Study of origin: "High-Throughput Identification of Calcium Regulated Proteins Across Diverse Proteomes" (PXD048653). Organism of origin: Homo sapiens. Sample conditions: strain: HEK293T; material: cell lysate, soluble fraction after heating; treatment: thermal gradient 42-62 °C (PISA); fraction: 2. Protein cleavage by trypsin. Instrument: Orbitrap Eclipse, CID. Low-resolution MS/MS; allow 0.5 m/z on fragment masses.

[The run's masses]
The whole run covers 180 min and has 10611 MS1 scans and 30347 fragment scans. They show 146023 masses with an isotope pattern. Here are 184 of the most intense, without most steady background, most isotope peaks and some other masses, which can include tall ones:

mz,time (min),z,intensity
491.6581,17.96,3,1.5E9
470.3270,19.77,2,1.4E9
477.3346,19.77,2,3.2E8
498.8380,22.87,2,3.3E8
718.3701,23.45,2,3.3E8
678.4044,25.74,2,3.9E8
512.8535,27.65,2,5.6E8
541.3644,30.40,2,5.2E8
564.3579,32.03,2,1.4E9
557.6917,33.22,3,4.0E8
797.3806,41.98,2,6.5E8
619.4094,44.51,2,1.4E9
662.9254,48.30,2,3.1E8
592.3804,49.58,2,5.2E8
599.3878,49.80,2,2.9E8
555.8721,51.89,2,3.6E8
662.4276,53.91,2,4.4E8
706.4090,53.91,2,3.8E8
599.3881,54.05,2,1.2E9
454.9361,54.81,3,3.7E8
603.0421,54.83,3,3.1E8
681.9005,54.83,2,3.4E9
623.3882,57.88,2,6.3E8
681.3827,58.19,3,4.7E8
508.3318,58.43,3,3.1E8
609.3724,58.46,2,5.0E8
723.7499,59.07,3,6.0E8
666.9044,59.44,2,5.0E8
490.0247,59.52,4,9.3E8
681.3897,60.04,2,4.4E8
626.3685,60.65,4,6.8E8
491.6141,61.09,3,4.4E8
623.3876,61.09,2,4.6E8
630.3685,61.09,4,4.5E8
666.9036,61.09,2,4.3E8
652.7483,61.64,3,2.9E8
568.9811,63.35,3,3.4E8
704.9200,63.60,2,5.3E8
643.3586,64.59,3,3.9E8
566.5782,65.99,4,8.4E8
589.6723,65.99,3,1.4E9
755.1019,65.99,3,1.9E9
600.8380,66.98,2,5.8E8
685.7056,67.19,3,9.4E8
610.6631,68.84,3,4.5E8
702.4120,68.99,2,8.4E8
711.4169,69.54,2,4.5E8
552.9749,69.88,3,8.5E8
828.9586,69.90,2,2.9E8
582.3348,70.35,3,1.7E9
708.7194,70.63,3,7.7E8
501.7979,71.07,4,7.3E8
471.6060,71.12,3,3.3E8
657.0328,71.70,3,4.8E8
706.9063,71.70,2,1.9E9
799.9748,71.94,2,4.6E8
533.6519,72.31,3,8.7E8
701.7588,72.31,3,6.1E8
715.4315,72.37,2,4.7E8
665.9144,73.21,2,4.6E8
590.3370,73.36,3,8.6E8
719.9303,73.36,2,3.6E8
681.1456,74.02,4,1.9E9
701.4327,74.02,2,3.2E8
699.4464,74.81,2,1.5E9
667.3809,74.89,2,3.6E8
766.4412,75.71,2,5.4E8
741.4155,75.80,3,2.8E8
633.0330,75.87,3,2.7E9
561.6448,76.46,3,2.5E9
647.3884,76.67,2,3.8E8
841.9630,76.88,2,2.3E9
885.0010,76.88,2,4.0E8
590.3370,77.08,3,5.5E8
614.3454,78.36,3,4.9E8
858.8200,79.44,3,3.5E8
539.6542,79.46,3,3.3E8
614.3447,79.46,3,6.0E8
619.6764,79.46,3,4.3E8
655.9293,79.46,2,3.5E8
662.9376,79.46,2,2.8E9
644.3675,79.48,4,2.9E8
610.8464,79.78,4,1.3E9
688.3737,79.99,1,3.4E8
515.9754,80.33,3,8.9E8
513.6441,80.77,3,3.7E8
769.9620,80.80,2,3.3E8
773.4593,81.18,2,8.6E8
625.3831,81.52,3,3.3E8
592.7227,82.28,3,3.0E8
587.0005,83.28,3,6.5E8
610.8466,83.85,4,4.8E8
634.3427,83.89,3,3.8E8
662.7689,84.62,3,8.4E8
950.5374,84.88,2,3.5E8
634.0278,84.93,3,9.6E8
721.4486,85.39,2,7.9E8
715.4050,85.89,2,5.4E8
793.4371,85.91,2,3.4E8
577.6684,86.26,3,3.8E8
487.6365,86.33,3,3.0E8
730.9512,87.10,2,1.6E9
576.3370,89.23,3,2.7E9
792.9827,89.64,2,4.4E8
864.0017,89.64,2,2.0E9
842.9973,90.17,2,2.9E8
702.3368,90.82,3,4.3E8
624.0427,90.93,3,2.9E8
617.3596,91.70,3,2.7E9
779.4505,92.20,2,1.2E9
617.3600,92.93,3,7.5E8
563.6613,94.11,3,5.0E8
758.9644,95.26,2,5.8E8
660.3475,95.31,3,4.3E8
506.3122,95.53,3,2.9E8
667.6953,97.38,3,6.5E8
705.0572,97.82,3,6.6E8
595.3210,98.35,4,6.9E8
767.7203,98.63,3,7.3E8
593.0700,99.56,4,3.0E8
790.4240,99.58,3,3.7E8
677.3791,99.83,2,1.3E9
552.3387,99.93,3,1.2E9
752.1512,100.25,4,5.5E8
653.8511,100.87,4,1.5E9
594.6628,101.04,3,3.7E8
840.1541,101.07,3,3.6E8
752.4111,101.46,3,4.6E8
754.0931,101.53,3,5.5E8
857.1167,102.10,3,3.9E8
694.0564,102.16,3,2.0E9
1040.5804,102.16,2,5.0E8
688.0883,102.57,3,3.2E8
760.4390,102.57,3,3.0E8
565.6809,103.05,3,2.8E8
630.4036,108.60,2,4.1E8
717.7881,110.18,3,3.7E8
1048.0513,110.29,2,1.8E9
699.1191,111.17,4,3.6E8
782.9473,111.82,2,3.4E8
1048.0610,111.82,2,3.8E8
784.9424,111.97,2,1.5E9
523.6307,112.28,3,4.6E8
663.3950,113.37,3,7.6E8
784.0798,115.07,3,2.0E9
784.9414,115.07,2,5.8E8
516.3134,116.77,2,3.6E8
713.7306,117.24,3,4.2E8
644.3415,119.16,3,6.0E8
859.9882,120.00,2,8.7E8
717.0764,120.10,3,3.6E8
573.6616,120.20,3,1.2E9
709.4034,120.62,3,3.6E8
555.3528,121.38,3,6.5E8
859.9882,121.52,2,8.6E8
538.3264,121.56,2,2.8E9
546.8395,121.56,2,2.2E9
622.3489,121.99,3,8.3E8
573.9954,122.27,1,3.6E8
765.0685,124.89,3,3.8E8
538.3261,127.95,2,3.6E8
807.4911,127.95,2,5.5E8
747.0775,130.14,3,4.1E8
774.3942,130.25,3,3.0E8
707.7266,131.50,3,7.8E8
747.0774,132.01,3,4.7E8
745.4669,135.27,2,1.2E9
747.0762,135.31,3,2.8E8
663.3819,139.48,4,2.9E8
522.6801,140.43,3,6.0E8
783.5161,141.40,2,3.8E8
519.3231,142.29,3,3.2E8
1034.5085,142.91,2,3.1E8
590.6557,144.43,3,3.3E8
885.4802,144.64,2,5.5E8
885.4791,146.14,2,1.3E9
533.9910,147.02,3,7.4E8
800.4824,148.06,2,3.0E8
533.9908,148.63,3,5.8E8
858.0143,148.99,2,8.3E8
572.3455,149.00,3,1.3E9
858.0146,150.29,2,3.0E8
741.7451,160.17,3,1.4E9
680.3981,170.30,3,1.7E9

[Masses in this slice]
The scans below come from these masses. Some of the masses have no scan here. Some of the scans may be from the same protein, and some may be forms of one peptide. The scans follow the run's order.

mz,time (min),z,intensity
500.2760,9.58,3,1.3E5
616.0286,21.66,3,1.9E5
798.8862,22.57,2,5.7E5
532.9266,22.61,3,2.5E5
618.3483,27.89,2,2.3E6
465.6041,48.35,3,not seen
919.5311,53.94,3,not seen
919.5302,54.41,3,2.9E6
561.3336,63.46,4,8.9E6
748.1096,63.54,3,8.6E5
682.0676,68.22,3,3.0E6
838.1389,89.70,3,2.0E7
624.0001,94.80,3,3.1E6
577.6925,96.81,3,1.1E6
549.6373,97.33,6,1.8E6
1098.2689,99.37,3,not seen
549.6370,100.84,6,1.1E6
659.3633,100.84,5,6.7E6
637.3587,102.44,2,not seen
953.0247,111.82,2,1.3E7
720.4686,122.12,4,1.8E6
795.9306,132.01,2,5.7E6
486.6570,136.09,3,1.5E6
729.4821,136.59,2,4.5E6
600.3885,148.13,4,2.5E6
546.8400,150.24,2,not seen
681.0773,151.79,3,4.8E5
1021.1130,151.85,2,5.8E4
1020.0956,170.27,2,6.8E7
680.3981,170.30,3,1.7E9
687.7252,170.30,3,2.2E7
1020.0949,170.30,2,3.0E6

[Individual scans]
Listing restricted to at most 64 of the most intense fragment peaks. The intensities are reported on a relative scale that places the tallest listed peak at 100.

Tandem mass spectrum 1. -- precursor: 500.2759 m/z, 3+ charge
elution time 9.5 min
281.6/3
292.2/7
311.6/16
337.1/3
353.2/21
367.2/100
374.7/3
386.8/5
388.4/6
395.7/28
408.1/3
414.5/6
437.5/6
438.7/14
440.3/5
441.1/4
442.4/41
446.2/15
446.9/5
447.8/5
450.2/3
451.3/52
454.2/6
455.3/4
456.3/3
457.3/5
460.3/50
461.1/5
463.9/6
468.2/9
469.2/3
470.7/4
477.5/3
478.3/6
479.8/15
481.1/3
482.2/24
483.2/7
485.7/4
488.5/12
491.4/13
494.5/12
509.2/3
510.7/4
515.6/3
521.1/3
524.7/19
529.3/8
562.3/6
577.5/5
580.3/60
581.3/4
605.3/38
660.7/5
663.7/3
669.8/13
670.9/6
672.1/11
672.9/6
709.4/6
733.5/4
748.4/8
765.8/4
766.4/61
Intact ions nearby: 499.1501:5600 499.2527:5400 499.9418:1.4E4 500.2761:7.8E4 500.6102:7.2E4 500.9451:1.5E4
Annotated peaks: {"451.3": "y1", "580.3": "y2", "709.4": "y3", "766.4": "y4", "447.8": "y5^2", "529.3": "y6^2", "442.4": "b1", "605.3": "b2", "733.5": "b3", "367.2": "b3^2", "395.7": "b4^2", "460.3": "b5^2", "524.7": "b6^2", "748.4": "y4-H2O", "494.5": "parent-H2O^3", "581.3": "y2 iso1"}
Peptide matches:
1. [+304.2071]-HYQGEEK[+304.2071] (very high, 99%)
From: General transcription factor IIF subunit 2 (GTF2F2, P13984)

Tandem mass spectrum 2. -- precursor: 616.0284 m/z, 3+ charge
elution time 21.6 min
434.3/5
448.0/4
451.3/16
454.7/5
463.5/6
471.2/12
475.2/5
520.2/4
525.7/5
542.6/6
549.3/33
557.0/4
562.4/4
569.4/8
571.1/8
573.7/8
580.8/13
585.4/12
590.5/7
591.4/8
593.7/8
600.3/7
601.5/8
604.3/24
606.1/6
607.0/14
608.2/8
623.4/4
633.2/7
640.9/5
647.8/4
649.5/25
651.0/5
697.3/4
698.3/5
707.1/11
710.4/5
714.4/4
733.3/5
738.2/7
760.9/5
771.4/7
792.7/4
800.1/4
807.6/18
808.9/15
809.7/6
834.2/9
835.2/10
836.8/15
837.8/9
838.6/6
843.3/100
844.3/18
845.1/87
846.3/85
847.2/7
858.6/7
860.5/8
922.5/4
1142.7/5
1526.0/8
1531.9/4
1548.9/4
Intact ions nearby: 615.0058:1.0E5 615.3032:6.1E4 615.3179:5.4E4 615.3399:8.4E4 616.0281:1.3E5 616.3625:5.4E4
Annotated peaks: {"451.3": "y1", "649.5": "y6^2", "707.1": "y7^2", "549.3": "b2", "569.4": "b5^2"}
Peptide matches:
1. [+304.2071]-EDGVK[+304.2071]EEK[+304.2071] (high, 90%)
From: Zinc finger CCCH domain-containing protein 18 (ZC3H18, Q86VM9)

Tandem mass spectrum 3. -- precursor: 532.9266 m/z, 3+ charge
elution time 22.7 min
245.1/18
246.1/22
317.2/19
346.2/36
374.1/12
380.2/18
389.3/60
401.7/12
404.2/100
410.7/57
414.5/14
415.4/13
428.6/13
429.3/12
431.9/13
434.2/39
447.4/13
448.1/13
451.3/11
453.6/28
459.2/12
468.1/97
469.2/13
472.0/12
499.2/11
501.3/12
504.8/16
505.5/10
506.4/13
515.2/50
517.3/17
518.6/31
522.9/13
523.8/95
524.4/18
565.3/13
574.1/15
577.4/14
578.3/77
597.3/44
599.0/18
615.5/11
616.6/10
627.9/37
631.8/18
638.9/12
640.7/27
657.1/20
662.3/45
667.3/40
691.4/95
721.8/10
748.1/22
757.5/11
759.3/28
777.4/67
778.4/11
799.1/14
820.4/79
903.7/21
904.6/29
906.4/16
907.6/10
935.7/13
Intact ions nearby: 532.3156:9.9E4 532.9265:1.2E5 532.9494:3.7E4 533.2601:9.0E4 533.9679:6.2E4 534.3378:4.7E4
Annotated peaks: {"246.1": "y2", "317.2": "y3", "404.2": "y4", "662.3": "y6", "777.4": "y7", "389.3": "y7^2", "906.4": "y8", "453.6": "y8^2", "578.3": "b3", "691.4": "b4", "820.4": "b5", "468.1": "b6^2", "597.3": "b8^2", "640.7": "b9^2", "523.8": "b7-H2O^2", "631.8": "b9-H2O^2", "667.3": "b10-H2O^2", "778.4": "y7 iso1", "907.6": "y8 iso1"}
Peptide matches:
1. [+304.2071]-ASDLEDEESAAR (very high, 99%)
From: Zinc finger CCCH domain-containing protein 18 (ZC3H18, Q86VM9)

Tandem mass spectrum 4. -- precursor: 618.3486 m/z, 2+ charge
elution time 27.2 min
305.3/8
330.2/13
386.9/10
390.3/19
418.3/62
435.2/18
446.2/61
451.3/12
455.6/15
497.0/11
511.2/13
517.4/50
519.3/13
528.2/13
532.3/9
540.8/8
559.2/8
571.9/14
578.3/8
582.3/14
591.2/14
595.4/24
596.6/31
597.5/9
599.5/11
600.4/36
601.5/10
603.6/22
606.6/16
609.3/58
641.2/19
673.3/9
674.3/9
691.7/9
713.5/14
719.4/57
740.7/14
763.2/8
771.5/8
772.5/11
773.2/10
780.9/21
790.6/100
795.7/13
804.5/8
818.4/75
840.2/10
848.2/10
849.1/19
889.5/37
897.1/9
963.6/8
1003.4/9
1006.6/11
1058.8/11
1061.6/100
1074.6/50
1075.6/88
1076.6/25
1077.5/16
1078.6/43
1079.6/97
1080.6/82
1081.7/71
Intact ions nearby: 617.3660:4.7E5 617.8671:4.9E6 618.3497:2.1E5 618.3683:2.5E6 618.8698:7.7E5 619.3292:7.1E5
Annotated peaks: {"446.2": "y4", "719.4": "y7", "818.4": "y8", "418.3": "b1", "517.4": "b2", "790.6": "b5", "889.5": "b6", "1061.6": "b8", "330.2": "y3-NH3", "772.5": "b5-H2O", "390.3": "a1", "609.3": "parent-H2O^2"}
Peptide matches:
1. [+304.2071]-LVGSEVGDR (high, 95%)
From: Interferon regulatory factor 3 (IRF3, Q14653)

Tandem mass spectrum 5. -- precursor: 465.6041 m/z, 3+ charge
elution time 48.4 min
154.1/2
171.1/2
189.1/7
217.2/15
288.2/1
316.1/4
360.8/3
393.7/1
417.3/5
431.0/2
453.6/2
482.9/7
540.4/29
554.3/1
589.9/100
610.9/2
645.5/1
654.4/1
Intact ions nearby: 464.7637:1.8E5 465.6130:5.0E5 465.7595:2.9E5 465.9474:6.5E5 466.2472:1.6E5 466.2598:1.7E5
Annotated peaks: {"417.3": "y4^2", "482.9": "y5^2", "540.4": "y6^2", "589.9": "y7^2", "217.2": "b2", "316.1": "b3", "610.9": "b8^2", "189.1": "a2"}
Peptide matches:
1. SEVDMLK[+304.2071]IR (very high, 99%)
From: Annexin A2 (ANXA2, P07355) (or a close relative)

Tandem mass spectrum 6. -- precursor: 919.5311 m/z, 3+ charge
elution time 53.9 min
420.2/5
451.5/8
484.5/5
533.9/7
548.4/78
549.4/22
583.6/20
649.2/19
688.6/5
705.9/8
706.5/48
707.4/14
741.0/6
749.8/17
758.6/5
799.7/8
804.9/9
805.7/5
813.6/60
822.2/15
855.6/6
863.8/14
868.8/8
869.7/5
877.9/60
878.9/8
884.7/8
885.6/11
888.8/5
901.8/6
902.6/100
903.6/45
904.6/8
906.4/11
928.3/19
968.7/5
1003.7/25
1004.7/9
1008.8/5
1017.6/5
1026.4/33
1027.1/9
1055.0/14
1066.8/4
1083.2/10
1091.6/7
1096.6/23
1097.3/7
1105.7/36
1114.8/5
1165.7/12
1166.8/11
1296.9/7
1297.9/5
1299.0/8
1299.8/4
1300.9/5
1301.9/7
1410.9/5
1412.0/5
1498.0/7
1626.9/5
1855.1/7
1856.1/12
Annotated peaks: {"548.4": "y2", "706.5": "y4", "805.7": "y5", "902.6": "y6", "1003.7": "y7", "484.5": "b3^2", "1066.8": "b4", "533.9": "b4^2", "1165.7": "b5", "583.6": "b5^2", "1296.9": "b6", "649.2": "b6^2", "1410.9": "b7", "705.9": "b7^2", "1498.0": "b8", "749.8": "b8^2", "813.6": "b9^2", "877.9": "b10^2", "1855.1": "b11", "928.3": "b11^2", "1026.4": "b13^2", "1055.0": "b14^2", "884.7": "y6-H2O", "885.6": "y6-NH3", "804.9": "b9-NH3^2 or b9-H2O^2", "1096.6": "b15-H2O^2 or b15-NH3^2", "549.4": "y2 iso1", "707.4": "y4 iso1", "903.6": "y6 iso1", "1004.7": "y7 iso1", "1166.8": "b5 iso1", "1297.9": "b6 iso1", "1412.0": "b7 iso1"}
Peptide matches:
1. [+304.2071]-K[+304.2071]TEVVMNSQQTPVGTPK[+304.2071] (very high, 99%)
From: Paralemmin-1 (PALM, O75781)

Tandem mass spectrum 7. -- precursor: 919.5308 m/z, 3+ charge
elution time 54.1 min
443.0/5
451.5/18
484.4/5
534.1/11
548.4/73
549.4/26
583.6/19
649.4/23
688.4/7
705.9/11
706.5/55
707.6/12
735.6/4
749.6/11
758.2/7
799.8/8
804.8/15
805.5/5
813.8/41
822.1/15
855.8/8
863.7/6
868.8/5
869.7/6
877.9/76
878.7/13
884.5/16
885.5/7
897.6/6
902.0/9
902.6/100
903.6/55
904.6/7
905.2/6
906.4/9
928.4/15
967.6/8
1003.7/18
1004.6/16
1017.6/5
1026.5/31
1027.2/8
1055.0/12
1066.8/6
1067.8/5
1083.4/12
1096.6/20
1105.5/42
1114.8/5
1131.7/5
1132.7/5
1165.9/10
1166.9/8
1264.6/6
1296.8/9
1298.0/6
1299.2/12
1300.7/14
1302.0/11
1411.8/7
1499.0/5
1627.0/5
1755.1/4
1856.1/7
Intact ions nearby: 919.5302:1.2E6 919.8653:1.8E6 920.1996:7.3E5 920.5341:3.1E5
Same precursor as scan 6 and at about the same time. The peaks in common include that scan's b11^2, b13^2, b14^2, y2, y4, y5, y6 and y7.
Annotated peaks: {"451.5": "y1", "548.4": "y2", "706.5": "y4", "805.5": "y5", "902.6": "y6", "1003.7": "y7", "1131.7": "y8", "484.4": "b3^2", "1066.8": "b4", "534.1": "b4^2", "1165.9": "b5", "583.6": "b5^2", "1296.8": "b6", "705.9": "b7^2", "749.6": "b8^2", "813.8": "b9^2", "877.9": "b10^2", "928.4": "b11^2", "1026.5": "b13^2", "1055.0": "b14^2", "1105.5": "b15^2", "688.4": "y4-H2O", "884.5": "y6-H2O", "1114.8": "y8-NH3", "649.4": "y3 or b6^2", "1096.6": "b15-H2O^2 or b15-NH3^2", "549.4": "y2 iso1", "707.6": "y4 iso1", "885.5": "y6-H2O iso1", "903.6": "y6 iso1", "1067.8": "b4 iso1", "1166.9": "b5 iso1", "1298.0": "b6 iso1"}
Peptide matches:
1. [+304.2071]-K[+304.2071]TEVVMNSQQTPVGTPK[+304.2071] (very high, 99%)
From: Paralemmin-1 (PALM, O75781)

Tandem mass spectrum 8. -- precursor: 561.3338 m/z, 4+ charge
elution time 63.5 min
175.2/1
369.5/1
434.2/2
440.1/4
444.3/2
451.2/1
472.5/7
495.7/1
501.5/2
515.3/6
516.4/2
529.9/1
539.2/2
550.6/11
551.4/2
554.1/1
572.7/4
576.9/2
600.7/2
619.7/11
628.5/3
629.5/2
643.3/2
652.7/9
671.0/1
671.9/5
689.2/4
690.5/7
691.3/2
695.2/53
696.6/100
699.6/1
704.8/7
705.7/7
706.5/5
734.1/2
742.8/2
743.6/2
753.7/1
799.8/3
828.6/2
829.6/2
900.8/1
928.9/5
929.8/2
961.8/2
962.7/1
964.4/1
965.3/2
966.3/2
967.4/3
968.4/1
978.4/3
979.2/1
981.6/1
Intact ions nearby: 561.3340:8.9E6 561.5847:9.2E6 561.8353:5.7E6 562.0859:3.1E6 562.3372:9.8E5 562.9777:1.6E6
Annotated peaks: {"444.3": "y4", "515.3": "y5", "628.5": "y6", "828.6": "y8", "472.5": "y9^2", "550.6": "y10^2", "671.9": "y12^2", "619.7": "b11^3", "652.7": "b12^3", "516.4": "y5 iso1"}
Peptide matches:
1. [+304.2071]-K[+304.2071]YQDRDSLIAGVIR (very high, 99%)
From: TBC1 domain family member 17 (TBC1D17, Q9HA65)

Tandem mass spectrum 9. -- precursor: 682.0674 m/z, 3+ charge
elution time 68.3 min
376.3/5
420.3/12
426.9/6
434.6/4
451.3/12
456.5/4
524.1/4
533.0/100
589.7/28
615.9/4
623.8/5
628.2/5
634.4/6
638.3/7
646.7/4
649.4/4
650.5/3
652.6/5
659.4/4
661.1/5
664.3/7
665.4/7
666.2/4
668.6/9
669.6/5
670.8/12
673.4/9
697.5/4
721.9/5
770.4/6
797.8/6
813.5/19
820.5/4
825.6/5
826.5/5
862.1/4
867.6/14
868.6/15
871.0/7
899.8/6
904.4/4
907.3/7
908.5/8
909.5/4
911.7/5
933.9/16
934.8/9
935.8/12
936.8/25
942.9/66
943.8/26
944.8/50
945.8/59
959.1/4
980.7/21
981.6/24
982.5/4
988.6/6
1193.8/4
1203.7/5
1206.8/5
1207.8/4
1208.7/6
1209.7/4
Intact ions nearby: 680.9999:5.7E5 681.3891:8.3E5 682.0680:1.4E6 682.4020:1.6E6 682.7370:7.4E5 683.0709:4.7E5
Annotated peaks: {"451.3": "y1", "770.4": "y3", "867.6": "y4", "980.7": "y5", "420.3": "b1", "533.0": "b4^2", "589.7": "b5^2"}
Peptide matches:
1. [+304.2071]-DK[+304.2071]PDLPTW[+31.9898]K[+304.2071] (high, 90%)
From: Interferon regulatory factor 3 (IRF3, Q14653)

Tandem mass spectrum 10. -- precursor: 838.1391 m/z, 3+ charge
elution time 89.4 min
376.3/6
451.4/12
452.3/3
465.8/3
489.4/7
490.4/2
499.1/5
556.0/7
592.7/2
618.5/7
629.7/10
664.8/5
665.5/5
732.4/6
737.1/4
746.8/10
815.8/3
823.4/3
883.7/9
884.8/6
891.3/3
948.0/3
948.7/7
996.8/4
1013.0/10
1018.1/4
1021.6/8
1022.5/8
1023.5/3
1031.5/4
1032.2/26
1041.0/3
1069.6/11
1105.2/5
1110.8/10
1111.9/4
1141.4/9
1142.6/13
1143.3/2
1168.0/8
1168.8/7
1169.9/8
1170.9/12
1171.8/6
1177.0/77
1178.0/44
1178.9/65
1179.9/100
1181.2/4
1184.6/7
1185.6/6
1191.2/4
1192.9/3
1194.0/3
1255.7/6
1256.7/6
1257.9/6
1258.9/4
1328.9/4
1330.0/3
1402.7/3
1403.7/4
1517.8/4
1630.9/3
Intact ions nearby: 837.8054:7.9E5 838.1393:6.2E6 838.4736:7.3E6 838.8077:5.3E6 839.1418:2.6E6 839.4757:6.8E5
Annotated peaks: {"451.4": "y1", "883.7": "y2", "996.8": "y3", "1110.8": "y4", "556.0": "y4^2", "629.7": "y5^2", "1328.9": "y6", "746.8": "y7^2", "891.3": "y9^2", "948.0": "y10^2", "1013.0": "y11^2", "376.3": "b1", "489.4": "b2", "618.5": "b3", "732.4": "b4", "1021.6": "b6", "1184.6": "b7", "592.7": "b7^2", "1255.7": "b8", "1402.7": "b9", "1031.5": "b12^2", "452.3": "y1 iso1", "490.4": "b2 iso1", "884.8": "y2 iso1", "1111.9": "y4 iso1", "1185.6": "b7 iso1", "1330.0": "y6 iso1"}
Peptide matches:
1. [+304.2071]-AIENC[+57.0215]EYAFNLK[+304.2071]K[+304.2071] (very high, 99%)
From: Mothers against decapentaplegic homolog 2 (SMAD2, Q15796)

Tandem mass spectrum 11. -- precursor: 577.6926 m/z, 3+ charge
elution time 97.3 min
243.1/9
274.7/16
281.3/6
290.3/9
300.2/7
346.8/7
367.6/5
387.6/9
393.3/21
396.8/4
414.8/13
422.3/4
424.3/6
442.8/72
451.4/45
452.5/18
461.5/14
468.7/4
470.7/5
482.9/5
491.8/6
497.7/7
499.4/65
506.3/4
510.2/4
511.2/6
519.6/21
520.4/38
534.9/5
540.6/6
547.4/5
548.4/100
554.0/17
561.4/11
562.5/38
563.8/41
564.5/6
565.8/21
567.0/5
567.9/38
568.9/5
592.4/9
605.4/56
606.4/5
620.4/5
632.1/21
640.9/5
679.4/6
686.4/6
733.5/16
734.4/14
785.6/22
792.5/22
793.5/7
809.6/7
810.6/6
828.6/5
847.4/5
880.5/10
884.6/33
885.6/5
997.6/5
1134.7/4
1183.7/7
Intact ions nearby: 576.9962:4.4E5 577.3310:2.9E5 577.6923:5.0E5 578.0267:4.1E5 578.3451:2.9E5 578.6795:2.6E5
Annotated peaks: {"451.4": "y1", "548.4": "y2", "274.7": "y2^2", "605.4": "y3", "734.4": "y4", "847.4": "y5", "424.3": "y5^2", "686.4": "b4", "785.6": "b5", "393.3": "b5^2", "884.6": "b6", "442.8": "b6^2", "997.6": "b7", "499.4": "b7^2", "563.8": "b8^2", "1183.7": "b9", "592.4": "b9^2", "640.9": "b10^2", "632.1": "b10-H2O^2", "452.5": "y1 iso1", "606.4": "y3 iso1", "885.6": "b6 iso1"}
Peptide matches:
1. [+304.2071]-PGLNVVLEGPK[+304.2071] (very high, 99%)
From: Probable rRNA-processing protein EBP2 (EBNA1BP2, Q99848)

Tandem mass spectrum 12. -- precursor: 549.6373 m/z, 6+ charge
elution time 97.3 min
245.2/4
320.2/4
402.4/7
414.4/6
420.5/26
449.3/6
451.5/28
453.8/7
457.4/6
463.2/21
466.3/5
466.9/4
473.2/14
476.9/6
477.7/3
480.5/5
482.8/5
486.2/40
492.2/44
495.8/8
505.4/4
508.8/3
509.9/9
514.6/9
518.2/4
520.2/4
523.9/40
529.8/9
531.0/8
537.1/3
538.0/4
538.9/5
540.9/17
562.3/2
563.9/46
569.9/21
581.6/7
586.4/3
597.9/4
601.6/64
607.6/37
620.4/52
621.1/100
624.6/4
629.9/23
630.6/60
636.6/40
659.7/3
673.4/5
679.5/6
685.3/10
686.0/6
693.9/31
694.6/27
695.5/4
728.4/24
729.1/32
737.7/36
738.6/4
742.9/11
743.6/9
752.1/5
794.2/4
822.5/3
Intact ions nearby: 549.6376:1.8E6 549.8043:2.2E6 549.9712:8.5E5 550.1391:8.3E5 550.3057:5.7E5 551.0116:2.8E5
Annotated peaks: {"451.5": "y1", "629.9": "y8^2", "569.9": "y12^3", "636.6": "y14^3", "673.4": "b3", "620.4": "b10^2", "693.9": "b11^2", "737.7": "b12^2", "822.5": "b14^2", "728.4": "b12-H2O^2", "607.6": "y2 or y13^3"}
Peptide matches:
1. [+304.2071]-VLRPPGGGSNFSLGFDEPTEQPVRK[+304.2071] (very high, 99%)
From: Jupiter microtubule associated homolog 1 (JPT1, Q9UK76)

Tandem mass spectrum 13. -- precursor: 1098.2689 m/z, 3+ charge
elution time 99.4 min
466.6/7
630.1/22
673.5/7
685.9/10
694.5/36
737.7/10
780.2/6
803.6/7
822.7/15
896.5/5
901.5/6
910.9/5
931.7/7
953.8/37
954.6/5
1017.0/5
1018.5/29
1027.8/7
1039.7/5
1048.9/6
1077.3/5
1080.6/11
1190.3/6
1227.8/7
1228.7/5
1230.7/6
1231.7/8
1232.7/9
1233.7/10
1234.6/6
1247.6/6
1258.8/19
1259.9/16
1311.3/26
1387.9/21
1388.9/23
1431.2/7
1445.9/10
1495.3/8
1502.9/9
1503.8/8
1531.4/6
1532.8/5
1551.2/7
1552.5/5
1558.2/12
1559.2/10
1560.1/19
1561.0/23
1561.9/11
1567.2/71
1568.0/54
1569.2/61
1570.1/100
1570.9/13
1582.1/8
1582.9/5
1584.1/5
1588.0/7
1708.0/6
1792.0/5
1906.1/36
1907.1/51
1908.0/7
Same neutral mass as scan 12, in a different charge state, but 2 min later. Recurring here: that scan's b3, b12^2, b14^2 and y8^2.
Annotated peaks: {"803.6": "y4", "931.7": "y5", "466.6": "y5^2", "1258.8": "y8", "630.1": "y8^2", "1387.9": "y9", "1502.9": "y10", "910.9": "y13^2", "1907.1": "y14", "1027.8": "y15^2", "1388.9": "y23^2", "673.5": "b3", "737.7": "b12^2", "822.7": "b14^2", "1906.1": "b16", "953.8": "b16^2", "1018.5": "b17^2 or y15-H2O^2", "1259.9": "y8 iso1", "1503.8": "y10 iso1", "1908.0": "y14 iso1"}
Peptide matches:
1. [+304.2071]-VLRPPGGGSNFSLGFDEPTEQPVRK[+304.2071] (high, 90%)
From: Jupiter microtubule associated homolog 1 (JPT1, Q9UK76)

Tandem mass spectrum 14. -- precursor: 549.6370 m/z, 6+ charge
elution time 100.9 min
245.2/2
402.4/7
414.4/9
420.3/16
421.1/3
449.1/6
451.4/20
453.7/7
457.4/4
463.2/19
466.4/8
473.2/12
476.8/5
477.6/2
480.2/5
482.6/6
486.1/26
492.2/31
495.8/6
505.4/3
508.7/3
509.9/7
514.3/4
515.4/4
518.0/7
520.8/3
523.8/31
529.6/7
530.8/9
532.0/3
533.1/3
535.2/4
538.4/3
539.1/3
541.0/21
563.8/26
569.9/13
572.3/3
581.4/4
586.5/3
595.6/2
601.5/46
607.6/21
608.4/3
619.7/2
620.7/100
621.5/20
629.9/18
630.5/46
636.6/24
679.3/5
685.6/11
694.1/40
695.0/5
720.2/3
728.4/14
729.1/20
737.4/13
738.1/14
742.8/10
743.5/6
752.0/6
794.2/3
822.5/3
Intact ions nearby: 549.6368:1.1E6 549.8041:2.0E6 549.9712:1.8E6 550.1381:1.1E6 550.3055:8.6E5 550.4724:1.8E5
Same precursor as scan 12, but 4 min later. Shared peaks include that scan's b10^2, b11^2, b12^2, b14^2, y1, y8^2, y12^3 and y14^3.
Annotated peaks: {"451.4": "y1", "530.8": "y6^2", "629.9": "y8^2", "569.9": "y12^3", "636.6": "y14^3", "620.7": "b10^2", "694.1": "b11^2", "737.4": "b12^2", "822.5": "b14^2", "728.4": "b12-H2O^2", "563.8": "b9^2 or y12-H2O^3", "607.6": "y2 or y13^3"}
Peptide matches:
1. [+304.2071]-VLRPPGGGSNFSLGFDEPTEQPVRK[+304.2071] (very high, 99%)
From: Jupiter microtubule associated homolog 1 (JPT1, Q9UK76)

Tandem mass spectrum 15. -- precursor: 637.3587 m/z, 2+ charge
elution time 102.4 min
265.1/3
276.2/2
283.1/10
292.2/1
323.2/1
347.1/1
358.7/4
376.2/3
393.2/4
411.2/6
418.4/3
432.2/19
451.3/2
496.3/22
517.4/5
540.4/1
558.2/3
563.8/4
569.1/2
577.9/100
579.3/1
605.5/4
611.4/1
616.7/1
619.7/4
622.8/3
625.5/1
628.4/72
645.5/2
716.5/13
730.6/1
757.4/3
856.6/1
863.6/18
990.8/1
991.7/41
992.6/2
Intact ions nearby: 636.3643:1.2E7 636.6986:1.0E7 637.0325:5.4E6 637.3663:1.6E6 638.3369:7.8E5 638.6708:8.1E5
Annotated peaks: {"283.1": "y2", "411.2": "y3", "558.2": "y4", "757.4": "y6", "418.4": "b1", "517.4": "b2", "645.5": "b3", "716.5": "b4", "863.6": "b5", "991.7": "b6", "265.1": "y2-H2O", "393.2": "y3-H2O", "628.4": "parent-H2O^2", "992.6": "b6 iso1"}
Peptide matches:
1. [+304.2071]-LVQAFQYT (very high, 99%)
From: Peroxiredoxin-2 (PRDX2, P32119) (or a close relative)

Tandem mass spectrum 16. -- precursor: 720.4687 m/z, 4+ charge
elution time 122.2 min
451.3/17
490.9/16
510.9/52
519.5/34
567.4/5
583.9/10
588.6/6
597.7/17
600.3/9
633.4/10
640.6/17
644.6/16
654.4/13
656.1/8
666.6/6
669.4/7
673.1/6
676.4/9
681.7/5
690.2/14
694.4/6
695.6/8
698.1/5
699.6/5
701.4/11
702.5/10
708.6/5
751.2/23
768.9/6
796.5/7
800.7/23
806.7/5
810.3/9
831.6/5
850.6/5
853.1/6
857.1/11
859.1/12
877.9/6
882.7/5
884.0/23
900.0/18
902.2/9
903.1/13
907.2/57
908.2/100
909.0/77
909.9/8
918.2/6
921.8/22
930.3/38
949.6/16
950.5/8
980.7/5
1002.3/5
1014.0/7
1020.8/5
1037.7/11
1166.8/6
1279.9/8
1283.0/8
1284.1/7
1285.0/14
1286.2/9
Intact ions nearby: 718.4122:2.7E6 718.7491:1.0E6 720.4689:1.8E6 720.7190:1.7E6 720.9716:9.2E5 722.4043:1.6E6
Annotated peaks: {"451.3": "y1", "980.7": "y3", "490.9": "y3^2", "1037.7": "y4", "519.5": "y4^2", "1166.8": "y5", "583.9": "y5^2", "1279.9": "y6", "640.6": "y6^2", "690.2": "y7^2", "853.1": "y10^2", "930.3": "y12^2", "1020.8": "b4", "510.9": "b4^2", "644.6": "b7^2", "701.4": "b8^2", "751.2": "b9^2", "800.7": "b10^2", "857.1": "b11^2", "921.8": "b12^2", "810.3": "b15^3"}
Peptide matches:
1. [+304.2071]-GLLK[+304.2071]PGLNVVLEGPK[+304.2071]K[+304.2071] (very high, 99%)
From: Probable rRNA-processing protein EBP2 (EBNA1BP2, Q99848)

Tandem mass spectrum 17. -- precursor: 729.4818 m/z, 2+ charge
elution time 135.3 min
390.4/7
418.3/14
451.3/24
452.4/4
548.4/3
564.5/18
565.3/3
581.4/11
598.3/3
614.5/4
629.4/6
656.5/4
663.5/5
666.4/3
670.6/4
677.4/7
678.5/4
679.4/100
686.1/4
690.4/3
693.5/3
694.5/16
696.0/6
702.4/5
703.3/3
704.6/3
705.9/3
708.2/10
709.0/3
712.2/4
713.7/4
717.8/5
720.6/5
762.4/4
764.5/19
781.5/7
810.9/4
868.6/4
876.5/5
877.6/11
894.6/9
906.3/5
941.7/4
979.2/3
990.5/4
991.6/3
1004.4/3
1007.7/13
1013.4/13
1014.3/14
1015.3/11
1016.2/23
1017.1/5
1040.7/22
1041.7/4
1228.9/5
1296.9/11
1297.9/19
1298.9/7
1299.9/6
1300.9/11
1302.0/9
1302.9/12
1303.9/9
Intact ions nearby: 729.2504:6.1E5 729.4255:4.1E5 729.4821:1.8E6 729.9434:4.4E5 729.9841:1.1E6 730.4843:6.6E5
Annotated peaks: {"451.3": "y1", "564.5": "y2", "764.5": "y4", "877.6": "y5", "1040.7": "y6", "418.3": "b1", "581.4": "b2", "694.5": "b3", "781.5": "b4", "894.6": "b5", "1007.7": "b6", "876.5": "b5-H2O", "390.4": "a1", "720.6": "parent-H2O^2", "452.4": "y1 iso1", "565.3": "y2 iso1", "1041.7": "y6 iso1"}
Peptide matches:
1. [+304.2071]-IYISLLK[+304.2071] (very high, 99%)
From: Catenin delta-1 (CTNND1, O60716)

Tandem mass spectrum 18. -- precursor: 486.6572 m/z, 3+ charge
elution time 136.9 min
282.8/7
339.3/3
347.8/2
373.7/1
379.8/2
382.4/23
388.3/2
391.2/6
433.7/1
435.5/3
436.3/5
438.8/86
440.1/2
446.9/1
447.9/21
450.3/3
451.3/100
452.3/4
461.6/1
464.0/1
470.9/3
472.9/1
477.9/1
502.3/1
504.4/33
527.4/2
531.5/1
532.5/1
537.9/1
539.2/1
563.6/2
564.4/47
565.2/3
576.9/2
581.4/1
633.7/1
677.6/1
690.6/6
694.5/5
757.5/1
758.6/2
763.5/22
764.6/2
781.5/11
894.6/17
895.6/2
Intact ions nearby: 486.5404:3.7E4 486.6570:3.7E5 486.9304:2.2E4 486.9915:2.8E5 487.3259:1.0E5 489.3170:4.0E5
Same neutral mass as scan 17, in a different charge state, but 2 min later. Recurring here: scan 17's b3, b4, b5, y1 and y2.
Annotated peaks: {"451.3": "y1", "564.4": "y2", "282.8": "y2^2", "339.3": "y3^2", "694.5": "b3", "781.5": "b4", "391.2": "b4^2", "894.6": "b5", "447.9": "b5^2", "504.4": "b6^2", "763.5": "b4-H2O", "382.4": "b4-H2O^2", "438.8": "b5-H2O^2", "452.3": "y1 iso1", "565.2": "y2 iso1", "895.6": "b5 iso1"}
Peptide matches:
1. [+304.2071]-IYISLLK[+304.2071] (very high, 99%)
From: Catenin delta-1 (CTNND1, O60716)

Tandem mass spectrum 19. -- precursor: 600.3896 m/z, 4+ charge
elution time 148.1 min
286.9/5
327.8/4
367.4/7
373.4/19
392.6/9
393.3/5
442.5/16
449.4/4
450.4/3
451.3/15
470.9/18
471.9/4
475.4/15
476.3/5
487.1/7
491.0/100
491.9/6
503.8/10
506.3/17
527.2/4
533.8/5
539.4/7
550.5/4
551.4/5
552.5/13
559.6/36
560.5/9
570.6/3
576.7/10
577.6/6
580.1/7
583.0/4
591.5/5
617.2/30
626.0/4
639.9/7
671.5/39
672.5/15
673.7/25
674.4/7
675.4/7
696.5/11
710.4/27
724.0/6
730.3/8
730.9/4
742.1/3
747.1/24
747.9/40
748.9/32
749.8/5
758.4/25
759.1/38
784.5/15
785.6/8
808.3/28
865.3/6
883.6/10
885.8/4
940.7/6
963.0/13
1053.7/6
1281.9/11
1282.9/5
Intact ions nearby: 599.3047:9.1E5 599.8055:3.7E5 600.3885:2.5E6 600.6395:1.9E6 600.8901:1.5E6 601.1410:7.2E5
Annotated peaks: {"451.3": "y1", "491.0": "y3^2", "559.6": "y4^2", "617.2": "y5^2", "673.7": "y6^2", "506.3": "y8^3", "808.3": "y9^2", "576.7": "y10^3", "963.0": "y12^2", "475.4": "b2", "671.5": "b4", "784.5": "b5", "940.7": "b7", "470.9": "b7^2", "1053.7": "b8", "1281.9": "b10", "710.4": "b11^2", "442.5": "y2^2 or b6^2", "758.4": "y8^2 or b12^2", "883.6": "y2 or b6", "476.3": "b2 iso1", "672.5": "b4 iso1", "785.6": "b5 iso1", "1282.9": "b10 iso1"}
Peptide matches:
1. [+304.2071]-GIPVLVGLLDHPK[+304.2071]K[+304.2071] (very high, 99%)
From: Catenin delta-1 (CTNND1, O60716)

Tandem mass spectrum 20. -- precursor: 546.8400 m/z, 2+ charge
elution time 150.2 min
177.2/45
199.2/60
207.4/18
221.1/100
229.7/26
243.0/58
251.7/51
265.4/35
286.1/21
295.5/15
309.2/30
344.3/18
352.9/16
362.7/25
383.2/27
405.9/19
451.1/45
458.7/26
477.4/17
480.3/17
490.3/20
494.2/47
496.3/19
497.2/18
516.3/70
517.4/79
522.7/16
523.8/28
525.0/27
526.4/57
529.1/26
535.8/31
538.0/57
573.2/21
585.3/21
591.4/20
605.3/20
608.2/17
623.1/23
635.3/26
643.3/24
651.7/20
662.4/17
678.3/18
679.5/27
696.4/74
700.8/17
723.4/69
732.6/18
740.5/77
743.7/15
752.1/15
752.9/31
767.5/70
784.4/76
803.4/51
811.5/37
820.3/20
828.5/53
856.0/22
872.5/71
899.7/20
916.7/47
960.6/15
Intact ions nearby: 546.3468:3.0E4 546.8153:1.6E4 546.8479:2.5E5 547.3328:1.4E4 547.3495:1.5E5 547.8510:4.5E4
Annotated peaks: -
Peptide matches: unassigned

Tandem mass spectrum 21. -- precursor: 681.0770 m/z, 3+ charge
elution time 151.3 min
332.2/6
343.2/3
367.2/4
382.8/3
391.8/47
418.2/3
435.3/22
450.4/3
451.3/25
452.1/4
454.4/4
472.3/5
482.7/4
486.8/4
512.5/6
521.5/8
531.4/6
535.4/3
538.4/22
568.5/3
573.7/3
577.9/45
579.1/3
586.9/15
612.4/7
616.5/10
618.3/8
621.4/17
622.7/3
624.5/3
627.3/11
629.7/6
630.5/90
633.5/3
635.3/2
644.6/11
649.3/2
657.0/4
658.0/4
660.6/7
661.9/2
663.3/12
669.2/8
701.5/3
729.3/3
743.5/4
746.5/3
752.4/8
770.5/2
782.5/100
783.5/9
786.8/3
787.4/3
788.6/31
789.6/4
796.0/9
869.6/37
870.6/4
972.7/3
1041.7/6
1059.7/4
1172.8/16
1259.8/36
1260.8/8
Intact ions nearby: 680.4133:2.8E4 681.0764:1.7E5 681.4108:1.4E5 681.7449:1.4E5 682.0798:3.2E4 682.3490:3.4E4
Annotated peaks: {"451.3": "y1", "538.4": "y2", "343.2": "y3^2", "782.5": "y4", "391.8": "y4^2", "869.6": "y5", "435.3": "y5^2", "535.4": "y7^2", "627.3": "y9^2", "531.4": "b2", "644.6": "b3", "701.5": "b4", "788.6": "b5", "972.7": "b7", "1059.7": "b8", "1172.8": "b9", "586.9": "b9^2", "1259.8": "b10", "630.5": "b10^2", "796.0": "b13^2", "1041.7": "b8-H2O", "521.5": "b8-H2O^2", "577.9": "b9-H2O^2", "621.4": "b10-H2O^2", "616.5": "a3", "452.1": "y1 iso1", "783.5": "y4 iso1", "789.6": "b5 iso1", "870.6": "y5 iso1", "1260.8": "b10 iso1"}
Peptide matches:
1. [+304.2071]-LLLGSPSSLSPFSK[+304.2071] (very high, 99%)
From: BCL11 transcription factor A (BCL11A, Q9H165)

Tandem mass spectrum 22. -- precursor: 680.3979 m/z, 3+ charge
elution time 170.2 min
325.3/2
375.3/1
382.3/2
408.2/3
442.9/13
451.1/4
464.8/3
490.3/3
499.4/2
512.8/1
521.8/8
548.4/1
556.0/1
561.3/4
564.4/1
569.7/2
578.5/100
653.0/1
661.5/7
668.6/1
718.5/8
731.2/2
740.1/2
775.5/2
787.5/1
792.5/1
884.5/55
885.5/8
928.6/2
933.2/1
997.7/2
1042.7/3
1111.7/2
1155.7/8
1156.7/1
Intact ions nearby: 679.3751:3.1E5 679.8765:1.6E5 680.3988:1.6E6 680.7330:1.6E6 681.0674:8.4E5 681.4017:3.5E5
Annotated peaks: {"375.3": "y3", "490.3": "y4", "561.3": "y5", "884.5": "y8", "442.9": "y8^2", "997.7": "y9", "499.4": "y9^2", "1111.7": "y10", "718.5": "b5", "928.6": "b7", "464.8": "b7^2", "1042.7": "b8", "521.8": "b8^2", "1155.7": "b9", "578.5": "b9^2", "740.1": "b12^2", "885.5": "y8 iso1", "1156.7": "b9 iso1"}
Peptide matches:
1. [+304.2071]-EGGLGPLNIPLLADVTR (very high, 99%)
From: Peroxiredoxin-2 (PRDX2, P32119)

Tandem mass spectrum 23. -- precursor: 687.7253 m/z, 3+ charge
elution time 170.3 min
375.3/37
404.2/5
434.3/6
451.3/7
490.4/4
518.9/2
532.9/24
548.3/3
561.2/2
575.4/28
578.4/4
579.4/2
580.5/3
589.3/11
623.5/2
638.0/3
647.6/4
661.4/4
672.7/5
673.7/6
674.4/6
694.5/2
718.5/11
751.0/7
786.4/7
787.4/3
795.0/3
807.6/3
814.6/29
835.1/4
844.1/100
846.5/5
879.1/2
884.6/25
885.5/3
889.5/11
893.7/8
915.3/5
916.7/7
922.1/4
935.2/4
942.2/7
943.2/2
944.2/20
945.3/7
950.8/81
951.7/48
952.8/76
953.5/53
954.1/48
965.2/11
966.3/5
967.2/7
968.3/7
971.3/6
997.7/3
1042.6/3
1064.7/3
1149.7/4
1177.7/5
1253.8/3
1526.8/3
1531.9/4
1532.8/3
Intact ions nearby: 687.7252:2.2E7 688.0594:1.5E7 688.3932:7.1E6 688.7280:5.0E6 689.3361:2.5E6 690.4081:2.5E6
Annotated peaks: -
Peptide matches: unassigned

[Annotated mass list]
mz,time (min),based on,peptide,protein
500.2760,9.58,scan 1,[+304.2071]-HYQGEEK[+304.2071],GTF2F2
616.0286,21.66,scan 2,[+304.2071]-EDGVK[+304.2071]EEK[+304.2071],ZC3H18
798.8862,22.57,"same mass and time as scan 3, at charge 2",[+304.2071]-ASDLEDEESAAR,ZC3H18
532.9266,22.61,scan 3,[+304.2071]-ASDLEDEESAAR,ZC3H18
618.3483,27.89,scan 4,[+304.2071]-LVGSEVGDR,IRF3
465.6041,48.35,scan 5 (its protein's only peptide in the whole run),SEVDMLK[+304.2071]IR,ANXA2 (or a close relative) (rests on one peptide)
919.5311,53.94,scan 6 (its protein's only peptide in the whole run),[+304.2071]-K[+304.2071]TEVVMNSQQTPVGTPK[+304.2071],PALM (rests on one peptide)
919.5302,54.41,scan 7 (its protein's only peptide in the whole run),[+304.2071]-K[+304.2071]TEVVMNSQQTPVGTPK[+304.2071],PALM (rests on one peptide)
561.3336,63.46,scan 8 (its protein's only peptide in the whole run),[+304.2071]-K[+304.2071]YQDRDSLIAGVIR,TBC1D17 (rests on one peptide)
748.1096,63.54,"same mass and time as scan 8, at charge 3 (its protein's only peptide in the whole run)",[+304.2071]-K[+304.2071]YQDRDSLIAGVIR,TBC1D17 (rests on one peptide)
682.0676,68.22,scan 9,[+304.2071]-DK[+304.2071]PDLPTW[+31.9898]K[+304.2071],IRF3
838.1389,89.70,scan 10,[+304.2071]-AIENC[+57.0215]EYAFNLK[+304.2071]K[+304.2071],SMAD2
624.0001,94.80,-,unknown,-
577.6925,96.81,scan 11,[+304.2071]-PGLNVVLEGPK[+304.2071],EBNA1BP2
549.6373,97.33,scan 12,[+304.2071]-VLRPPGGGSNFSLGFDEPTEQPVRK[+304.2071],JPT1
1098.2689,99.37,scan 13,[+304.2071]-VLRPPGGGSNFSLGFDEPTEQPVRK[+304.2071],JPT1
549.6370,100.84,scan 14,[+304.2071]-VLRPPGGGSNFSLGFDEPTEQPVRK[+304.2071],JPT1
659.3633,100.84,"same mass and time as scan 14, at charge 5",[+304.2071]-VLRPPGGGSNFSLGFDEPTEQPVRK[+304.2071],JPT1
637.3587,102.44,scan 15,[+304.2071]-LVQAFQYT,PRDX2 (or a close relative)
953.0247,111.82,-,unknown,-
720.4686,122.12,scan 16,[+304.2071]-GLLK[+304.2071]PGLNVVLEGPK[+304.2071]K[+304.2071],EBNA1BP2
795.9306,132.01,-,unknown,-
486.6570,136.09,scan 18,[+304.2071]-IYISLLK[+304.2071],CTNND1
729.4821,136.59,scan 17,[+304.2071]-IYISLLK[+304.2071],CTNND1
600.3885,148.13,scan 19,[+304.2071]-GIPVLVGLLDHPK[+304.2071]K[+304.2071],CTNND1
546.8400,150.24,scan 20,unknown,-
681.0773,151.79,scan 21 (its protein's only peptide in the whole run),[+304.2071]-LLLGSPSSLSPFSK[+304.2071],BCL11A (rests on one peptide)
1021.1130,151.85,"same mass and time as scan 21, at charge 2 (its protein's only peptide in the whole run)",[+304.2071]-LLLGSPSSLSPFSK[+304.2071],BCL11A (rests on one peptide)
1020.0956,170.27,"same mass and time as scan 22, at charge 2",[+304.2071]-EGGLGPLNIPLLADVTR,PRDX2
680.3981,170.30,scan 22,[+304.2071]-EGGLGPLNIPLLADVTR,PRDX2
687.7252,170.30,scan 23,unknown,-
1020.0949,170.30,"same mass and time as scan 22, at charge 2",[+304.2071]-EGGLGPLNIPLLADVTR,PRDX2

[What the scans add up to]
- Scans 2 and 3: 2 peptides of Zinc finger CCCH domain-containing protein 18 (ZC3H18, Q86VM9). These scans cover residues 45-56 and 762-769 of its 953 residues.
- Scans 4 and 9: 2 peptides of Interferon regulatory factor 3 (IRF3, Q14653). These scans cover residues 69-77 and 228-236 of its 427 residues.
- Scans 11 and 16: 2 peptides of Probable rRNA-processing protein EBP2 (EBNA1BP2, Q99848). These scans cover residues 30-45 of its 306 residues.
- Scans 15 and 22: 2 peptides of Peroxiredoxin-2 (PRDX2, P32119). These scans cover residues 93-109 and 158-165 of its 198 residues. 1 of the peptides could also come from a close relative.
- Scans 17, 18 and 19: 2 peptides of Catenin delta-1 (CTNND1, O60716). These scans cover residues 409-422 and 667-673 of its 968 residues.